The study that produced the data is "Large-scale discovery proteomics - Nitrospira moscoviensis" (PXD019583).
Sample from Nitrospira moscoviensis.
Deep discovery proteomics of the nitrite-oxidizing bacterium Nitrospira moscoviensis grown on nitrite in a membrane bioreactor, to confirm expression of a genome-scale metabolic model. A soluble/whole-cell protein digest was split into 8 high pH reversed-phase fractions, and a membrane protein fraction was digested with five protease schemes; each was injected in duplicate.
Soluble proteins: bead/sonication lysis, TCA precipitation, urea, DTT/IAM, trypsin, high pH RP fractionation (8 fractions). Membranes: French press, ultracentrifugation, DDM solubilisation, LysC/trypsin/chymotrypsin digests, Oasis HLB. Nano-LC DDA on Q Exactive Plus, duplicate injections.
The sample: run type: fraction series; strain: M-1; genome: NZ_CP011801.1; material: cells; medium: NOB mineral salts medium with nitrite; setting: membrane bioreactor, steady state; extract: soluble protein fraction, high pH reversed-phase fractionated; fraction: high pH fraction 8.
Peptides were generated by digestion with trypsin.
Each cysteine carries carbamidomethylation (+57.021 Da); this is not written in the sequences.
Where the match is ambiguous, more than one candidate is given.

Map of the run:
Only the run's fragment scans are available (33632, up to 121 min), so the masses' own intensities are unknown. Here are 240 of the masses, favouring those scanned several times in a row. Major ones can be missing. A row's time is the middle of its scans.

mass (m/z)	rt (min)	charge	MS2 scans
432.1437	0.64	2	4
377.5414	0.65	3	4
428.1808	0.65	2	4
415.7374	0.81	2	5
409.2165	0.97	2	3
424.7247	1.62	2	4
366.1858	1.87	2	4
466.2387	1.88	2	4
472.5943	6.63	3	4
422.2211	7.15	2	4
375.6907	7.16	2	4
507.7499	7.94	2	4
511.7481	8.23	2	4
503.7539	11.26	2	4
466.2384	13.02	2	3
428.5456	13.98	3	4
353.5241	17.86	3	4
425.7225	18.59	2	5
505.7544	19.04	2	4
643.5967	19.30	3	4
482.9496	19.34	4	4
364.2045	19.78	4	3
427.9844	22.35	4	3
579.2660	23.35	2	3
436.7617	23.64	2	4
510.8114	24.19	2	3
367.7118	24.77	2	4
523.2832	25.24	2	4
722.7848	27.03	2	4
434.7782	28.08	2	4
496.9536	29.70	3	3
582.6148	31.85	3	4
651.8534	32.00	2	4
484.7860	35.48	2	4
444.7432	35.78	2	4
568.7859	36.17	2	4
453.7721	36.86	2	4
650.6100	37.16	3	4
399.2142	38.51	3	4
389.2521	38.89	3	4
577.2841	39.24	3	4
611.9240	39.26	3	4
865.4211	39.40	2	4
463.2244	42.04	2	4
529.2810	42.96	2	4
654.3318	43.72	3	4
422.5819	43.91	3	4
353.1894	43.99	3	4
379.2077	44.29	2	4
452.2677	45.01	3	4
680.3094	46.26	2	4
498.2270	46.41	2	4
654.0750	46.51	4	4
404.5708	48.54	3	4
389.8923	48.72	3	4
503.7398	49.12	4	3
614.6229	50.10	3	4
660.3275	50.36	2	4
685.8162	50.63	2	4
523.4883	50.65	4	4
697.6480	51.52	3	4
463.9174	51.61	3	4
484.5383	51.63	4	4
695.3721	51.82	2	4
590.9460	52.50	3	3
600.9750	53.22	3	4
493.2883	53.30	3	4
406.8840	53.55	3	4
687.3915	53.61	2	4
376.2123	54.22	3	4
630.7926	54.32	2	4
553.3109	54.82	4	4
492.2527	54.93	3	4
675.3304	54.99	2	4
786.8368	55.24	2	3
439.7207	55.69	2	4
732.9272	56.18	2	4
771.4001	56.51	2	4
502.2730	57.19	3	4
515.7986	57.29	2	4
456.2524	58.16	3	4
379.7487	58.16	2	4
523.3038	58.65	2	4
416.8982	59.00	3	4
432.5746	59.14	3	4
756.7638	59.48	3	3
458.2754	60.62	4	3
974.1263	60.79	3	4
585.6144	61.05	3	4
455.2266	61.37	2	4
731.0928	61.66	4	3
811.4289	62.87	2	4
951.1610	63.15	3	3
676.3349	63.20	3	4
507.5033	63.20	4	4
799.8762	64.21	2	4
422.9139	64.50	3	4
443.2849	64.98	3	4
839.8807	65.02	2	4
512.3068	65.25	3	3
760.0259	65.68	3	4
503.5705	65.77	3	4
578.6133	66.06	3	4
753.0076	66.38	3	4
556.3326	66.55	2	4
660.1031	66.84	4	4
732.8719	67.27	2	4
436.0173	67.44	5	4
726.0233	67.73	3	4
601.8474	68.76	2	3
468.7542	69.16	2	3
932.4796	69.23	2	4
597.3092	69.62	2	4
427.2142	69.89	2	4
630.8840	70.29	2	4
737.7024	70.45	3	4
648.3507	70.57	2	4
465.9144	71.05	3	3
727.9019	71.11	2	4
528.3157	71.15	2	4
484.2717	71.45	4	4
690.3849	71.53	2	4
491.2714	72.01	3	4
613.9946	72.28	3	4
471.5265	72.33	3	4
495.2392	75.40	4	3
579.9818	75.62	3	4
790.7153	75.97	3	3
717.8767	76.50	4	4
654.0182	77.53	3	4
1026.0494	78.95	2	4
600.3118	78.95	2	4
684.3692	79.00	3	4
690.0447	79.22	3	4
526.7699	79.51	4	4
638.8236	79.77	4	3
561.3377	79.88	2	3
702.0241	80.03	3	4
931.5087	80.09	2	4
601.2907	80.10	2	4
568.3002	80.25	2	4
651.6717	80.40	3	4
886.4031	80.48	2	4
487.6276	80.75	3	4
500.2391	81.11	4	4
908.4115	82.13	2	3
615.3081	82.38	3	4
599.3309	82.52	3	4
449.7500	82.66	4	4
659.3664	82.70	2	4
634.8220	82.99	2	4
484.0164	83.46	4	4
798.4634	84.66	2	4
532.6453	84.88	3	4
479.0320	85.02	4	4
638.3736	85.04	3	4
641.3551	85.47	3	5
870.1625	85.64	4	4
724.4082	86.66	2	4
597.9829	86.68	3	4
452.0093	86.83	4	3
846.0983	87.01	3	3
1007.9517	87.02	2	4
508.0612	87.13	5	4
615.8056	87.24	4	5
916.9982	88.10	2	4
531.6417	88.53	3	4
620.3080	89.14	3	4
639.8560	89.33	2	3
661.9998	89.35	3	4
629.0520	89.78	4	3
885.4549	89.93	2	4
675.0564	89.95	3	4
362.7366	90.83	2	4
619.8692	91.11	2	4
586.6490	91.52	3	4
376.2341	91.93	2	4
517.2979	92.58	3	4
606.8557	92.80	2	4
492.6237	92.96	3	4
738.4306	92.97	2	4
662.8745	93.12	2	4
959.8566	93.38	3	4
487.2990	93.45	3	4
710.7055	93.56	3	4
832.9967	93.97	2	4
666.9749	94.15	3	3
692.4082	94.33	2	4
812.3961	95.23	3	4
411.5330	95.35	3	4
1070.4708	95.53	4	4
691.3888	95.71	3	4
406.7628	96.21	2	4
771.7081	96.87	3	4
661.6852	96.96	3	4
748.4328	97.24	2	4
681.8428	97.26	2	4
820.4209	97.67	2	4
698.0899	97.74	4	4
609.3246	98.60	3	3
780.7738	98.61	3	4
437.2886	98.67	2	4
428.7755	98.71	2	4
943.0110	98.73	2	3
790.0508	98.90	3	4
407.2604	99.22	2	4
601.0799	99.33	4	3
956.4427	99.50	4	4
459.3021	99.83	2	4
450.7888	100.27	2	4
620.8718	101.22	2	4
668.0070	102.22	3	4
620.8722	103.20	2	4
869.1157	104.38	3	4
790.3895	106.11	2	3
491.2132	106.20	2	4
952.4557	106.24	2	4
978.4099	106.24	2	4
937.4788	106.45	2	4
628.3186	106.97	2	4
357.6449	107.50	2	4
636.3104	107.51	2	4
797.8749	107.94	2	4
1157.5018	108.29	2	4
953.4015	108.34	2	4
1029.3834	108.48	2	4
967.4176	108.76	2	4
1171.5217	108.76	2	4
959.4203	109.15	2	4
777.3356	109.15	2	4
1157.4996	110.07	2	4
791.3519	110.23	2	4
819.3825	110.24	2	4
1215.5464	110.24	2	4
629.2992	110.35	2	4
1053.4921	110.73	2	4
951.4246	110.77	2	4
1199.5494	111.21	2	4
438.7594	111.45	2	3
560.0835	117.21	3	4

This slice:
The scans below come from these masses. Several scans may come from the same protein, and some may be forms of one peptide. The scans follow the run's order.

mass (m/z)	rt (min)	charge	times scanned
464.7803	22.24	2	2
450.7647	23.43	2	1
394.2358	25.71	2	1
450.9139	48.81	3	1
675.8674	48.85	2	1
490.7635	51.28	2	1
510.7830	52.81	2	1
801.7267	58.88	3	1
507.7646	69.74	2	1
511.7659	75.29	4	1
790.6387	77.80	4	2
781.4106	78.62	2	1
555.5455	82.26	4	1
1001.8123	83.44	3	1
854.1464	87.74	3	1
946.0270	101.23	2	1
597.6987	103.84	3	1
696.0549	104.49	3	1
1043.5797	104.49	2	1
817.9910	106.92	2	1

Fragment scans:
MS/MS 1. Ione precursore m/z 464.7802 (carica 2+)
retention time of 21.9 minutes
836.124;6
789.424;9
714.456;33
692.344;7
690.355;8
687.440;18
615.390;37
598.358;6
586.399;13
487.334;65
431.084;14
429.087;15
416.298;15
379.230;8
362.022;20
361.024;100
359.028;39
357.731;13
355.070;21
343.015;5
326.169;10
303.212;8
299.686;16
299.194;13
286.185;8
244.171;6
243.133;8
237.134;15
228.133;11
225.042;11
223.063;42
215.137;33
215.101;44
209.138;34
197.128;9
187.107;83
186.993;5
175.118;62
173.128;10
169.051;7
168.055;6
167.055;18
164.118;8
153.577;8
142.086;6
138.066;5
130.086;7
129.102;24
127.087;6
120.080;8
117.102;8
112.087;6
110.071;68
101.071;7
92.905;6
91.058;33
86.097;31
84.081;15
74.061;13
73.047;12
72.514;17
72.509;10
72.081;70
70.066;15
ID: DVVQALKR, 99%
Source protein: Putative Regulator protein, AsnC family (NITMOv2_2239, A0A0K2GCH1)
Ions assigned:
m/z 187.107: a2
m/z 72.081: immonium V
m/z 487.334: y4
m/z 175.118: y1
m/z 215.101: b2
m/z 615.390: y5
m/z 714.456: y6
m/z 86.097: immonium L/I
m/z 299.686: y5-NH3++
m/z 84.081: immonium K-NH3
m/z 416.298: y3
m/z 357.731: y6++
m/z 286.185: y2-NH3
m/z 303.212: y2
m/z 101.071: immonium Q
m/z 112.087: immonium R-NH3
m/z 244.171: y4++
m/z 598.358: y5-NH3

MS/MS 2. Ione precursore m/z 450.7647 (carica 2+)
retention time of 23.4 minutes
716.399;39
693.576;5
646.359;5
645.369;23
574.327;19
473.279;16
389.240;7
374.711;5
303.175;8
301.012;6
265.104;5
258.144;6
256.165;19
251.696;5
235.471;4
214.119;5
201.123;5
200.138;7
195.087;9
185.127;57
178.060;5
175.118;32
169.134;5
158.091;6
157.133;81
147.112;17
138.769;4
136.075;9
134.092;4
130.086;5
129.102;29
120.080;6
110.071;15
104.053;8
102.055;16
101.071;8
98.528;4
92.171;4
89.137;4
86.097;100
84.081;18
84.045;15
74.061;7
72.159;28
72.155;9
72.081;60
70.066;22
ID: ALAATGIGAR, 99%
Source protein: Bifunctional protein PutA (putA, A0A0K2GCA8)
Ions assigned:
m/z 86.097: immonium L/I
m/z 157.133: a2
m/z 185.127: b2
m/z 716.399: y8
m/z 175.118: y1
m/z 645.369: y7
m/z 256.165: b3
m/z 574.327: y6
m/z 473.279: y5
m/z 303.175: y3
m/z 74.061: immonium T
m/z 158.091: y1-NH3

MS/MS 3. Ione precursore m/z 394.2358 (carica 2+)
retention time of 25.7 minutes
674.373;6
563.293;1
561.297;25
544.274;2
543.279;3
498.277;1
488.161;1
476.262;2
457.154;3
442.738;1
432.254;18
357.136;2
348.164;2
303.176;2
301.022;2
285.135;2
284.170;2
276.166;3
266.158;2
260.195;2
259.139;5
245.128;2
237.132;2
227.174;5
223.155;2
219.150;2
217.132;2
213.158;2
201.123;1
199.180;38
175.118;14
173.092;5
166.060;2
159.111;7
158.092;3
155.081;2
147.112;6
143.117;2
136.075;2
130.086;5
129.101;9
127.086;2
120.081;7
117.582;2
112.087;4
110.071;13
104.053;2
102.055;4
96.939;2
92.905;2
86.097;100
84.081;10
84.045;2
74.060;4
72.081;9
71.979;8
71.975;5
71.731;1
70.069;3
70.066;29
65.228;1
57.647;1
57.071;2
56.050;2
ID: LLEGVTR, 99%
Source protein: (Glutamate-ammonia-ligase) adenylyltransferase, subunit B (glnEb, A0A0K2G9U0)
Ions assigned:
m/z 86.097: immonium L/I
m/z 199.180: a2
m/z 561.297: y5
m/z 432.254: y4
m/z 175.118: y1
m/z 72.081: immonium V
m/z 259.139: y2-NH3
m/z 227.174: b2
m/z 112.087: immonium R-NH3
m/z 102.055: immonium E
m/z 74.060: immonium T
m/z 276.166: y2
m/z 158.092: y1-NH3
m/z 84.045: immonium E-H2O
m/z 544.274: y5-NH3
m/z 201.123: int VT

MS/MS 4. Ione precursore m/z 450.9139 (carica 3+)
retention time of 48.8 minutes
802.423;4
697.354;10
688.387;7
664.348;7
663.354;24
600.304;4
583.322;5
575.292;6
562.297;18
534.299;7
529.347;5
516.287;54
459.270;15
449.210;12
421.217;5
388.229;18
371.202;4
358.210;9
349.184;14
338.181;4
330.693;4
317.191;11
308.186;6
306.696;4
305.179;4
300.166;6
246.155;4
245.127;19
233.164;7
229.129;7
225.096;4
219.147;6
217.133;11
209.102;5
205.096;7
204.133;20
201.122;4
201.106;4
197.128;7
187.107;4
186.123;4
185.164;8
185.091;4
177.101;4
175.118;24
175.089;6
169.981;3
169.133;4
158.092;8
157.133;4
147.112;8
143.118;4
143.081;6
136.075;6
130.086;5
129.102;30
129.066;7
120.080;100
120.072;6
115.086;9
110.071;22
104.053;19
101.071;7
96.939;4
ID: MAKPFIFGAAAAR, 99%
Source protein: (Glutamate-ammonia-ligase) adenylyltransferase, subunit B (glnEb, A0A0K2G9U0)
Ions assigned:
m/z 120.080: immonium F
m/z 516.287: y6
m/z 175.118: y1
m/z 663.354: y7
m/z 104.053: immonium M
m/z 245.127: int PF
m/z 388.229: y4
m/z 562.297: int PFIFG
m/z 459.270: y5
m/z 217.133: int PF-CO
m/z 317.191: y3
m/z 358.210: int PFI
m/z 115.086: int AA-CO
m/z 158.092: y1-NH3
m/z 688.387: b6
m/z 101.071: int GA-CO
m/z 129.066: int GA
m/z 229.129: y2-NH3
m/z 205.096: int FG
m/z 575.292: b5
m/z 175.089: a2
m/z 143.081: int AA
m/z 300.166: y3-NH3
m/z 246.155: y2
m/z 371.202: y4-NH3
m/z 177.101: int FG-CO

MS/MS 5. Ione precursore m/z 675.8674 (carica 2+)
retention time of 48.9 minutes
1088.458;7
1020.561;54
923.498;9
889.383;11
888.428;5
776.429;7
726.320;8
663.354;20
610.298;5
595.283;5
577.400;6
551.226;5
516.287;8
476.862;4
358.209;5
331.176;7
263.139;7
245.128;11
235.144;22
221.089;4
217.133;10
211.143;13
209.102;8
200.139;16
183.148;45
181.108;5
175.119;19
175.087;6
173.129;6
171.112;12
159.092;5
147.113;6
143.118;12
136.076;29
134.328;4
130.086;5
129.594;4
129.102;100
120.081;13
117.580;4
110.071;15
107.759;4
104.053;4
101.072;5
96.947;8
The same neutral mass as scan 4, at another charge and at about the same time. The peaks in common include that scan's y1, y6 and y7.
ID: MAKPFIFGAAAAR, 99%
Source protein: (Glutamate-ammonia-ligase) adenylyltransferase, subunit B (glnEb, A0A0K2G9U0)
Ions assigned:
m/z 1020.561: y10
m/z 663.354: y7
m/z 175.119: y1
m/z 120.081: immonium F
m/z 923.498: y9
m/z 516.287: y6
m/z 331.176: b3
m/z 776.429: y8
m/z 175.087: a2
m/z 358.209: int PFI
m/z 104.053: immonium M

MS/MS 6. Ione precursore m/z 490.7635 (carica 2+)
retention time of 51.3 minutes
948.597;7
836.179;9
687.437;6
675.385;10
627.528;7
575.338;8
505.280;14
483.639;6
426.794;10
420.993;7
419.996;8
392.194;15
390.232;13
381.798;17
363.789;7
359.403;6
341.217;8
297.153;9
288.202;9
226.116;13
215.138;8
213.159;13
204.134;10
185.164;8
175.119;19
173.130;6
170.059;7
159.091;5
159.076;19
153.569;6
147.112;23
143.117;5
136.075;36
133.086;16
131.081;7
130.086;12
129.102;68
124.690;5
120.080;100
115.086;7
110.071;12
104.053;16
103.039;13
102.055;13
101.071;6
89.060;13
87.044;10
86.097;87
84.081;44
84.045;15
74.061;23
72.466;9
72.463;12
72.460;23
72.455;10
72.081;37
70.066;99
ID: TGFAVIGMGK, 99%
Source protein: (Glutamate-ammonia-ligase) adenylyltransferase, subunit B (glnEb, A0A0K2G9U0)
Ions assigned:
m/z 120.080: immonium F
m/z 86.097: immonium L/I
m/z 129.102: y1-H2O
m/z 84.081: immonium K-NH3
m/z 72.081: immonium V
m/z 147.112: y1
m/z 74.061: a1
m/z 159.076: b2
m/z 104.053: immonium M
m/z 392.194: y4
m/z 505.280: y5
m/z 130.086: y1-NH3
m/z 204.134: y2
m/z 675.385: y7
m/z 341.217: int AVIG
m/z 131.081: a2

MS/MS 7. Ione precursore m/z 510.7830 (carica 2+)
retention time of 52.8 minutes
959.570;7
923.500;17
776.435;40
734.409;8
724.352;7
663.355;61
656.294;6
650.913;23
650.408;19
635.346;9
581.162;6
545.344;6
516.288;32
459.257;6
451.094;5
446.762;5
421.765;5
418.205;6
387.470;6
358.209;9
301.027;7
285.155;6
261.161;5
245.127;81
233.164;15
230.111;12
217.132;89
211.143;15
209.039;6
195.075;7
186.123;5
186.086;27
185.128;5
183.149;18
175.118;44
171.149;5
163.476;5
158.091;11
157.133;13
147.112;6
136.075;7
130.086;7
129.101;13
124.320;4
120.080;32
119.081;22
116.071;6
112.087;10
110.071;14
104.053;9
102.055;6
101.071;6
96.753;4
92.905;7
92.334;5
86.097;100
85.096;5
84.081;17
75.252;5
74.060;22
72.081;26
Against scan 4, this peptide measures about 330.17 Da lighter. Recurring here: that scan's y1, y6 and y7. Shifted by that mass: scan 4's b5 to 245.127 (b2 here), b6 to 358.209 (b3 here).
ID: PFIFGAAAAR, 99%
Source protein: (Glutamate-ammonia-ligase) adenylyltransferase, subunit B (glnEb, A0A0K2G9U0)
Ions assigned:
m/z 86.097: immonium L/I
m/z 217.132: a2
m/z 245.127: b2
m/z 663.355: y7
m/z 175.118: y1
m/z 776.435: y8
m/z 516.288: y6
m/z 120.080: immonium F
m/z 923.500: y9
m/z 233.164: int FI-CO
m/z 158.091: y1-NH3
m/z 112.087: immonium R-NH3
m/z 358.209: b3
m/z 285.155: int AAAA
m/z 261.161: int FI

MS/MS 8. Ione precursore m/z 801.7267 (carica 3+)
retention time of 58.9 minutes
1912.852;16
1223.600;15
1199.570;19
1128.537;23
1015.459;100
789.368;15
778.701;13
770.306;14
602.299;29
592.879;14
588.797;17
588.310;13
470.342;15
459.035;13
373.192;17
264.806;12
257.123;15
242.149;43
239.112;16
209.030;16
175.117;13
ID: LQMVHDLQTHALPEGGEELER via the M+1 peak, 90%
Source protein: (Glutamate-ammonia-ligase) adenylyltransferase, subunit B (glnEb, A0A0K2G9U0)
Ions assigned:
m/z 1015.459: y9
m/z 242.149: b2
m/z 602.299: b10++
m/z 1128.537: y10
m/z 1199.570: y11
m/z 373.192: b3
m/z 239.112: int TH
m/z 789.368: y7
m/z 175.117: y1

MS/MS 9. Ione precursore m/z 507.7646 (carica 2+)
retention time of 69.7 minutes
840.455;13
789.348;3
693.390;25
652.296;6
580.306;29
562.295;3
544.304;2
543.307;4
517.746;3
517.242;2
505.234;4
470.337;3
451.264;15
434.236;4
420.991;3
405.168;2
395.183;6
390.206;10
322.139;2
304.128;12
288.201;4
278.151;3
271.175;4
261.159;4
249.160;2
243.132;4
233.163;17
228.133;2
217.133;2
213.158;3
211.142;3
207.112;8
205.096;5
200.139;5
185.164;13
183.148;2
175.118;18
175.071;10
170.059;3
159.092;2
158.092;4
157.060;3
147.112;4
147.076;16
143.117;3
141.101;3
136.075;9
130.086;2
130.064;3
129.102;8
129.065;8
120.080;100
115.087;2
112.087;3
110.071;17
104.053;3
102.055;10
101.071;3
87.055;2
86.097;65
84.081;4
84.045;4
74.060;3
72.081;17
ID: SSFLEYLR, 99%
Source protein: (Glutamate-ammonia-ligase) adenylyltransferase, subunit B (glnEb, A0A0K2G9U0)
Ions assigned:
m/z 120.080: immonium F
m/z 86.097: immonium L/I
m/z 580.306: y4
m/z 693.390: y5
m/z 175.118: y1
m/z 233.163: int FL-CO
m/z 147.076: a2
m/z 451.264: y3
m/z 840.455: y6
m/z 304.128: b3-H2O
m/z 102.055: immonium E
m/z 175.071: b2
m/z 136.075: immonium Y
m/z 271.175: y2-NH3
m/z 261.159: int FL
m/z 84.045: immonium E-H2O
m/z 288.201: y2
m/z 243.132: int LE
m/z 158.092: y1-NH3
m/z 434.236: y3-NH3
m/z 562.295: y4-H2O
m/z 157.060: b2-H2O
m/z 112.087: immonium R-NH3
m/z 322.139: b3

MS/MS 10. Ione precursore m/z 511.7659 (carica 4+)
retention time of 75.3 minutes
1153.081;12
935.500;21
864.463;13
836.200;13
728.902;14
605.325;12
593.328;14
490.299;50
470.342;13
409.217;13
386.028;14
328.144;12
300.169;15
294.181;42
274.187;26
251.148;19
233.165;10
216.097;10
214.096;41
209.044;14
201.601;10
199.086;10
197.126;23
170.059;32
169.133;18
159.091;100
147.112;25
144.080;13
ID: WWSQSAIHLAMKDPVFK, 99%
Source protein: Bifunctional protein PutA (putA, A0A0K2GCA8)
Ions assigned:
m/z 159.091: immonium W
m/z 490.299: y4
m/z 294.181: y2
m/z 147.112: y1
m/z 197.126: y3++
m/z 935.500: y8
m/z 251.148: int IH
m/z 593.328: y10++
m/z 728.902: y13++
m/z 864.463: y7
m/z 409.217: int SAIH
m/z 605.325: y5
m/z 216.097: int SQ

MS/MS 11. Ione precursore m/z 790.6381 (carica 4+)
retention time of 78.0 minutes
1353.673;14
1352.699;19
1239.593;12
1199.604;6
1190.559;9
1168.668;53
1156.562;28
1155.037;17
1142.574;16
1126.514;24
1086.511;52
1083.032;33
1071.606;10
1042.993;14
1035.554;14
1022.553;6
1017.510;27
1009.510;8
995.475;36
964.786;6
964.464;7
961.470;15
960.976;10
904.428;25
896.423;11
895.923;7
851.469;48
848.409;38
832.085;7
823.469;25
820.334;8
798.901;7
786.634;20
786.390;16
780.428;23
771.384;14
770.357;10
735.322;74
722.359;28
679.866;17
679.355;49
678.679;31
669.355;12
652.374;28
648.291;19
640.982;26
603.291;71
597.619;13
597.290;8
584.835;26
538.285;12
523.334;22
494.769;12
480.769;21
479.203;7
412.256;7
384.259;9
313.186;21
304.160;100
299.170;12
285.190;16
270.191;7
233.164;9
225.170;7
ID: RLPGVEQAHSCFGRPDIIMFISTQDER, 99%
Source protein: Putative Regulator protein, AsnC family (NITMOv2_2239, A0A0K2GCH1)
Ions assigned:
m/z 304.160: y2
m/z 735.322: y6
m/z 603.291: b16+++
m/z 1086.511: y18++
m/z 851.469: b8
m/z 848.409: y7
m/z 995.475: y8
m/z 1083.032: b19++
m/z 678.679: b18+++
m/z 722.359: b19+++
m/z 1156.562: b20++
m/z 652.374: b6
m/z 1017.510: b18++
m/z 640.982: b17+++
m/z 823.469: a8
m/z 904.428: b16++
m/z 1126.514: y9
m/z 780.428: b7
m/z 523.334: b5
m/z 786.634: precursor-NH3++++ M+1
m/z 1352.699: y11
m/z 648.291: y5
m/z 1155.037: y19++
m/z 786.390: precursor-NH3++++
m/z 961.470: b17++ M+1
m/z 1042.993: y17++
m/z 771.384: b20+++
m/z 1239.593: y10
m/z 494.769: b9++
m/z 538.285: b10++
m/z 896.423: b16-NH3++ M+1
m/z 960.976: b17++
m/z 770.357: y19+++
m/z 1190.559: y20++
m/z 270.191: b2
m/z 895.923: b16-NH3++

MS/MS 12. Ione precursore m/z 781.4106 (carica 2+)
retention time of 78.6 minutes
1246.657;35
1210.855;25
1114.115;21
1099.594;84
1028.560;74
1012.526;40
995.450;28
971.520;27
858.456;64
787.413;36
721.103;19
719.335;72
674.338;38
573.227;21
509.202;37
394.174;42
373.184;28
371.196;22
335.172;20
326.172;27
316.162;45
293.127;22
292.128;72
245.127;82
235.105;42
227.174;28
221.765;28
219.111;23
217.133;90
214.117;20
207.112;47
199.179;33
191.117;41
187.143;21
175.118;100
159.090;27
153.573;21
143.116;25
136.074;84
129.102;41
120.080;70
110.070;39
ID: AFPFAGLALQAYHR, 99%
Source protein: Bifunctional protein PutA (putA, A0A0K2GCA8)
Ions assigned:
m/z 175.118: y1
m/z 217.133: int FP-CO
m/z 1099.594: y10
m/z 136.074: immonium Y
m/z 245.127: int FP
m/z 1028.560: y9
m/z 120.080: immonium F
m/z 858.456: y7
m/z 207.112: int AY-CO
m/z 316.162: b3
m/z 235.105: int AY
m/z 191.117: a2
m/z 110.070: immonium H
m/z 674.338: y5
m/z 787.413: y6
m/z 1246.657: y11
m/z 373.184: int PFAG
m/z 971.520: y8
m/z 219.111: b2

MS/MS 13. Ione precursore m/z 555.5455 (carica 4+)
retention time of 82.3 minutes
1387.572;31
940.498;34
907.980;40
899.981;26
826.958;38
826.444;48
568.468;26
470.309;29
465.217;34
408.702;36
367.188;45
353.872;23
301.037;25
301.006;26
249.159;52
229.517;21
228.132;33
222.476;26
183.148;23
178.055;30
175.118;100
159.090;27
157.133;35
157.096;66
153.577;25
ID: not identified

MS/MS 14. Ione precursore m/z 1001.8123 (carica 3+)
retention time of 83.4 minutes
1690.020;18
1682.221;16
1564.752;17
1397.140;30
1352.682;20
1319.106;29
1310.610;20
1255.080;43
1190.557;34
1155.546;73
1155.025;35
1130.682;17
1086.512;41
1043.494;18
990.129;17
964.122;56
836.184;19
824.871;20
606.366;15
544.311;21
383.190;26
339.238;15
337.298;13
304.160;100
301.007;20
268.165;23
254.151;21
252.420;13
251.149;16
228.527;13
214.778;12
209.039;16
Compared with scan 11, the neutral mass is about 156.11 Da lighter. Shared peaks include scan 11's y2, y11, y18++, y19++ and y20++.
ID: LPGVEQAHSCFGRPDIIMFISTQDER, 90%
Source protein: Putative Regulator protein, AsnC family (NITMOv2_2239, A0A0K2GCH1)
Ions assigned:
m/z 304.160: y2
m/z 964.122: y25+++
m/z 1086.512: y18++
m/z 1155.025: y19++
m/z 1190.557: y20++
m/z 1397.140: y24++
m/z 1319.106: y22++
m/z 383.190: int PGVE
m/z 268.165: b3
m/z 254.151: int PGV
m/z 1352.682: y11
m/z 1310.610: y22-NH3++
m/z 1564.752: y13

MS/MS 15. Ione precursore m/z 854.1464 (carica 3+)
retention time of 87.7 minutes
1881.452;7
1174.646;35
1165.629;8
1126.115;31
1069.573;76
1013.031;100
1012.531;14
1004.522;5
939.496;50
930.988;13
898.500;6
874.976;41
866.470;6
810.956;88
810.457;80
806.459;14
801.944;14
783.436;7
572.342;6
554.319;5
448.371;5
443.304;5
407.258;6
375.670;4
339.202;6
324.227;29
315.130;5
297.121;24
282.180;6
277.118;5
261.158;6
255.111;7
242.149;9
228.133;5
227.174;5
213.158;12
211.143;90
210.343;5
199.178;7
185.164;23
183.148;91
ID: LVPLLFEEPQLIRPAFGTHNLR, 90%
Source protein: Bifunctional protein PutA (putA, A0A0K2GCA8)
Ions assigned:
m/z 1013.031: y17++
m/z 183.148: int PL-CO
m/z 211.143: int PL
m/z 810.956: y14++ M+1
m/z 810.457: y14++
m/z 1069.573: y18++
m/z 939.496: y16++
m/z 874.976: y15++
m/z 1174.646: y20++
m/z 1126.115: y19++
m/z 324.227: int PLL
m/z 185.164: a2
m/z 1012.531: y9
m/z 801.944: y14-NH3++
m/z 930.988: y16-NH3++
m/z 213.158: b2
m/z 242.149: int QL
m/z 1165.629: y20-H2O++
m/z 199.178: int LL-CO
m/z 261.158: int LF
m/z 866.470: y15-NH3++
m/z 339.202: int PQL
m/z 277.118: int FE
m/z 1004.522: y17-NH3++
m/z 228.133: int NL
m/z 227.174: int LL

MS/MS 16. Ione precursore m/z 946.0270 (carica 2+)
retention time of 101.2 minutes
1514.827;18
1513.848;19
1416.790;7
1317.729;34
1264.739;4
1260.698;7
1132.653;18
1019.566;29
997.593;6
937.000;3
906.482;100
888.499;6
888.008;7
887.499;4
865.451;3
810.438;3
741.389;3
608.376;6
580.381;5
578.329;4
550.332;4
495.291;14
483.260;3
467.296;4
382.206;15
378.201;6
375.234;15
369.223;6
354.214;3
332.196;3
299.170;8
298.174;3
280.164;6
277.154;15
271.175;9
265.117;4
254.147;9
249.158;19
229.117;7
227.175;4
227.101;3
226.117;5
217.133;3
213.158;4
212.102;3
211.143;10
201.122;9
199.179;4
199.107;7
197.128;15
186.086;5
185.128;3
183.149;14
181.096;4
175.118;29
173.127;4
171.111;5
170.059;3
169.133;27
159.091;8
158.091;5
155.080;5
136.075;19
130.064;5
ID: LYTPVGQLLPGMAYLVR, 99%
Source protein: Bifunctional protein PutA (putA, A0A0K2GCA8)
Ions assigned:
m/z 906.482: y8
m/z 1317.729: y12
m/z 1019.566: y9
m/z 175.118: y1
m/z 169.133: int PV-CO
m/z 136.075: immonium Y
m/z 249.158: a2
m/z 1513.848: y14
m/z 1132.653: y10
m/z 382.206: int PVGQ
m/z 277.154: b2
m/z 197.128: int PV
m/z 183.149: int LP-CO
m/z 495.291: int PVGQL
m/z 211.143: int LP
m/z 254.147: int PVG
m/z 299.170: int GQL
m/z 1260.698: y11
m/z 199.107: int TP
m/z 1416.790: y13
m/z 378.201: b3
m/z 280.164: int TPV-H2O
m/z 608.376: int PVGQLL
m/z 155.080: int PG
m/z 186.086: int GQ
m/z 158.091: y1-NH3
m/z 171.111: int TP-CO
m/z 265.117: int YT
m/z 550.332: y4
m/z 181.096: int TP-H2O
m/z 213.158: int LV
m/z 199.179: int LL-CO
m/z 227.175: int LL
m/z 741.389: b7-H2O
m/z 298.174: int TPV

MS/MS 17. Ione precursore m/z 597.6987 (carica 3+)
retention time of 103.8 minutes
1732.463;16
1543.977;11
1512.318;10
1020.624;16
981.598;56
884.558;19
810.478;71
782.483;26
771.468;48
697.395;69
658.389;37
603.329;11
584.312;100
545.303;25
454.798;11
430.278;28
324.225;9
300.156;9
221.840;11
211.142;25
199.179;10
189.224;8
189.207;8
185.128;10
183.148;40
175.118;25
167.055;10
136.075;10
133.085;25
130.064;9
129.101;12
ID: RQLADILPLLLDAIAR, 99%
Source protein: (Glutamate-ammonia-ligase) adenylyltransferase, subunit B (glnEb, A0A0K2G9U0)
Ions assigned:
m/z 584.312: b5
m/z 810.478: b7
m/z 697.395: b6
m/z 981.598: y9
m/z 771.468: y7
m/z 183.148: int LP-CO
m/z 658.389: y6
m/z 430.278: y4
m/z 782.483: a7
m/z 211.142: int LP
m/z 175.118: y1
m/z 545.303: y5
m/z 884.558: y8
m/z 1020.624: b9
m/z 185.128: int LA
m/z 300.156: int LAD
m/z 324.225: int ILP

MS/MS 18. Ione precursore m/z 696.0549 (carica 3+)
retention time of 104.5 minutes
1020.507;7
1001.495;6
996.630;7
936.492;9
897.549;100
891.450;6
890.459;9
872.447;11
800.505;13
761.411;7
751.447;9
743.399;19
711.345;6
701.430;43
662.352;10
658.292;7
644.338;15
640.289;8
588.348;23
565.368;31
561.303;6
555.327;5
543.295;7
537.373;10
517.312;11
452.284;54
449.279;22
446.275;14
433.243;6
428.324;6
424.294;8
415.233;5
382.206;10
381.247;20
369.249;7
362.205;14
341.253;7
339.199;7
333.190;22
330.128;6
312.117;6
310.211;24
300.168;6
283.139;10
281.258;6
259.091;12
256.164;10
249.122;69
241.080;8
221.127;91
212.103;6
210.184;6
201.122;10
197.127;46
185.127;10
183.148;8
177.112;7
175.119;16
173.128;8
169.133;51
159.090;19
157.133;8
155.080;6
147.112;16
ID: TFIAGATVEEAVPVLAALWK, 99%
Source protein: Bifunctional protein PutA (putA, A0A0K2GCA8)
Ions assigned:
m/z 897.549: y8
m/z 221.127: a2
m/z 249.122: b2
m/z 452.284: int PVLAA
m/z 169.133: int VP-CO
m/z 197.127: int VP
m/z 701.430: y6
m/z 565.368: int PVLAAL
m/z 310.211: int PVL
m/z 588.348: y5
m/z 449.279: y8++
m/z 333.190: y2
m/z 381.247: int PVLA
m/z 159.090: immonium W
m/z 743.399: b8-H2O
m/z 147.112: y1
m/z 644.338: b7-H2O
m/z 362.205: b3
m/z 446.275: y3
m/z 800.505: y7
m/z 259.091: int EE
m/z 517.312: y4
m/z 872.447: b9-H2O
m/z 201.122: int TV
m/z 185.127: int IA
m/z 662.352: b7
m/z 256.164: int LAA
m/z 890.459: b9
m/z 173.128: int TV-CO
m/z 241.080: int EE-H2O
m/z 157.133: int IA-CO
m/z 761.411: b8
m/z 543.295: b6-H2O
m/z 369.249: int LAAL
m/z 996.630: y9
m/z 561.303: b6
m/z 300.168: int LW
m/z 330.128: int EEA
m/z 433.243: b4
m/z 312.117: int EEA-H2O
m/z 1001.495: b10-H2O
m/z 415.233: b4-H2O

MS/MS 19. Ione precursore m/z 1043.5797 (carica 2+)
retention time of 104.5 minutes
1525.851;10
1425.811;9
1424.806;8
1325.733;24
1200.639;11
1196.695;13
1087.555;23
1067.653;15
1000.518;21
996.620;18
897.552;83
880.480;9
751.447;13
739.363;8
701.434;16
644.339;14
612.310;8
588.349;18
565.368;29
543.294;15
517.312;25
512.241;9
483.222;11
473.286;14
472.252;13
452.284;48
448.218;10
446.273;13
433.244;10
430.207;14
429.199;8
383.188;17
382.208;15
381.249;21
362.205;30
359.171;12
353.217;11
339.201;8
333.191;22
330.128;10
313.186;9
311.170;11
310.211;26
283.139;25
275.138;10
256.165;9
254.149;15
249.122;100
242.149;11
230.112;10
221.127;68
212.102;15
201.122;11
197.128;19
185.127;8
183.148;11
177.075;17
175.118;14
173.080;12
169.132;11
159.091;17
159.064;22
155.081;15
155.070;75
Same neutral mass as scan 18, at another charge and at about the same time. The peaks in common include that scan's b4, y2, y3, y4, y5, y6, y8 and y9.
ID: TFIAGATVEEAVPVLAALWK, 99%
Source protein: Bifunctional protein PutA (putA, A0A0K2GCA8)
Ions assigned:
m/z 249.122: b2
m/z 897.552: y8
m/z 221.127: a2
m/z 452.284: int PVLAA
m/z 362.205: b3
m/z 565.368: int PVLAAL
m/z 310.211: int PVL
m/z 517.312: y4
m/z 1325.733: y12
m/z 333.191: y2
m/z 381.249: int PVLA
m/z 197.128: int VP
m/z 588.349: y5
m/z 996.620: y9
m/z 159.091: immonium W
m/z 701.434: y6
m/z 1067.653: y10
m/z 543.294: b6-H2O
m/z 212.102: int GAT-H2O
m/z 644.339: b7-H2O
m/z 446.273: y3
m/z 1196.695: y11
m/z 472.252: b5-H2O
m/z 242.149: int IAG
m/z 169.132: int VP-CO
m/z 201.122: int TV
m/z 330.128: int EEA
m/z 433.244: b4
m/z 230.112: int GAT
m/z 1525.851: y14
m/z 313.186: int IAGA
m/z 256.165: int LAA
m/z 1425.811: y13 M+1
m/z 1424.806: y13
m/z 185.127: int IA
m/z 429.199: int VEEA

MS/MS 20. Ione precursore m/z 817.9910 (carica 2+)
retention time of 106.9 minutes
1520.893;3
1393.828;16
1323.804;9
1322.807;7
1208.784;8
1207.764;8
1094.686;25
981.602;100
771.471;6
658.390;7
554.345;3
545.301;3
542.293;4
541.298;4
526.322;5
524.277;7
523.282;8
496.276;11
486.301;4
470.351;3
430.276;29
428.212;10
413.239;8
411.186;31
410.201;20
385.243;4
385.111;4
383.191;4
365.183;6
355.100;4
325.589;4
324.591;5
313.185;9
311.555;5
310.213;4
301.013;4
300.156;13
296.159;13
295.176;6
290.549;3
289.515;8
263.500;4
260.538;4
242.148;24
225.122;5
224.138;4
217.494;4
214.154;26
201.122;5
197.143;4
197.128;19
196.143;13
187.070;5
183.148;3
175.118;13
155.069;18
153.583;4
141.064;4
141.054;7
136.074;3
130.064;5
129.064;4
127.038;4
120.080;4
Compared with scan 17, the neutral mass is about 156.11 Da lighter. Shared peaks include scan 17's y1, y4, y5, y6, y7 and y9. Shifted by that mass: that scan's b5 to 428.212 (b4 here), b6 to 541.298 (b5 here).
ID: QLADILPLLLDAIAR, 99%
Source protein: (Glutamate-ammonia-ligase) adenylyltransferase, subunit B (glnEb, A0A0K2G9U0)
Ions assigned:
m/z 981.602: y9
m/z 411.186: b4-NH3
m/z 430.276: y4
m/z 214.154: a2
m/z 1094.686: y10
m/z 242.148: b2
m/z 410.201: b4-H2O
m/z 1393.828: y13
m/z 175.118: y1
m/z 300.156: int LAD
m/z 296.159: b3-NH3
m/z 428.212: b4
m/z 1323.804: y12 M+1
m/z 313.185: b3
m/z 1207.764: y11
m/z 413.239: int LADI
m/z 523.282: b5-H2O
m/z 1322.807: y12
m/z 658.390: y6
m/z 771.471: y7
m/z 295.176: b3-H2O
m/z 225.122: b2-NH3
m/z 187.070: int AD
m/z 224.138: b2-H2O
m/z 541.298: b5
m/z 545.301: y5

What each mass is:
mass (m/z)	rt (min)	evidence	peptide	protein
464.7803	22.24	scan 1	DVVQALKR	Putative Regulator protein, AsnC family (A0A0K2GCH1)
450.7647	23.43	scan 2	ALAATGIGAR	putA
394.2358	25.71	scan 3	LLEGVTR	glnEb
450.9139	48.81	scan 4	MAKPFIFGAAAAR	glnEb
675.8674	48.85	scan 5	MAKPFIFGAAAAR	glnEb
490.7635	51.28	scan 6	TGFAVIGMGK	glnEb
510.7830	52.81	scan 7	PFIFGAAAAR	glnEb
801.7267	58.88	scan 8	LQMVHDLQTHALPEGGEELER via the M+1 peak	glnEb
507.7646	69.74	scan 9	SSFLEYLR	glnEb
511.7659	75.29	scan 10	WWSQSAIHLAMKDPVFK	putA
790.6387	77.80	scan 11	RLPGVEQAHSCFGRPDIIMFISTQDER	Putative Regulator protein, AsnC family (A0A0K2GCH1)
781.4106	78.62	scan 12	AFPFAGLALQAYHR	putA
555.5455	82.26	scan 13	no label	-
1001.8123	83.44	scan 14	LPGVEQAHSCFGRPDIIMFISTQDER	Putative Regulator protein, AsnC family (A0A0K2GCH1)
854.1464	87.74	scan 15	LVPLLFEEPQLIRPAFGTHNLR	putA
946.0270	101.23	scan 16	LYTPVGQLLPGMAYLVR	putA
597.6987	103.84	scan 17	RQLADILPLLLDAIAR	glnEb
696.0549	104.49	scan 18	TFIAGATVEEAVPVLAALWK	putA
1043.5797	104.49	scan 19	TFIAGATVEEAVPVLAALWK	putA
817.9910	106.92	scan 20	QLADILPLLLDAIAR	glnEb

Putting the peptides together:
- Scans 1, 11 and 14: 3 peptides of Putative Regulator protein, AsnC family (NITMOv2_2239, A0A0K2GCH1). These scans cover residues 18-51 of its 78 residues.
- Scans 2, 10, 12, 15, 16, 18 and 19: 6 peptides of Bifunctional protein PutA (putA, A0A0K2GCA8). These scans cover residues 50-66, 109-118, 134-153, 282-295, 355-376 and 420-436 of its 999 residues.
- Scans 3, 4, 5, 6, 7, 8, 9, 17 and 20: 8 peptides of (Glutamate-ammonia-ligase) adenylyltransferase, subunit B (glnEb, A0A0K2G9U0). These scans cover residues 69-84, 98-112, 248-257, 382-394 and 496-516 of its 574 residues.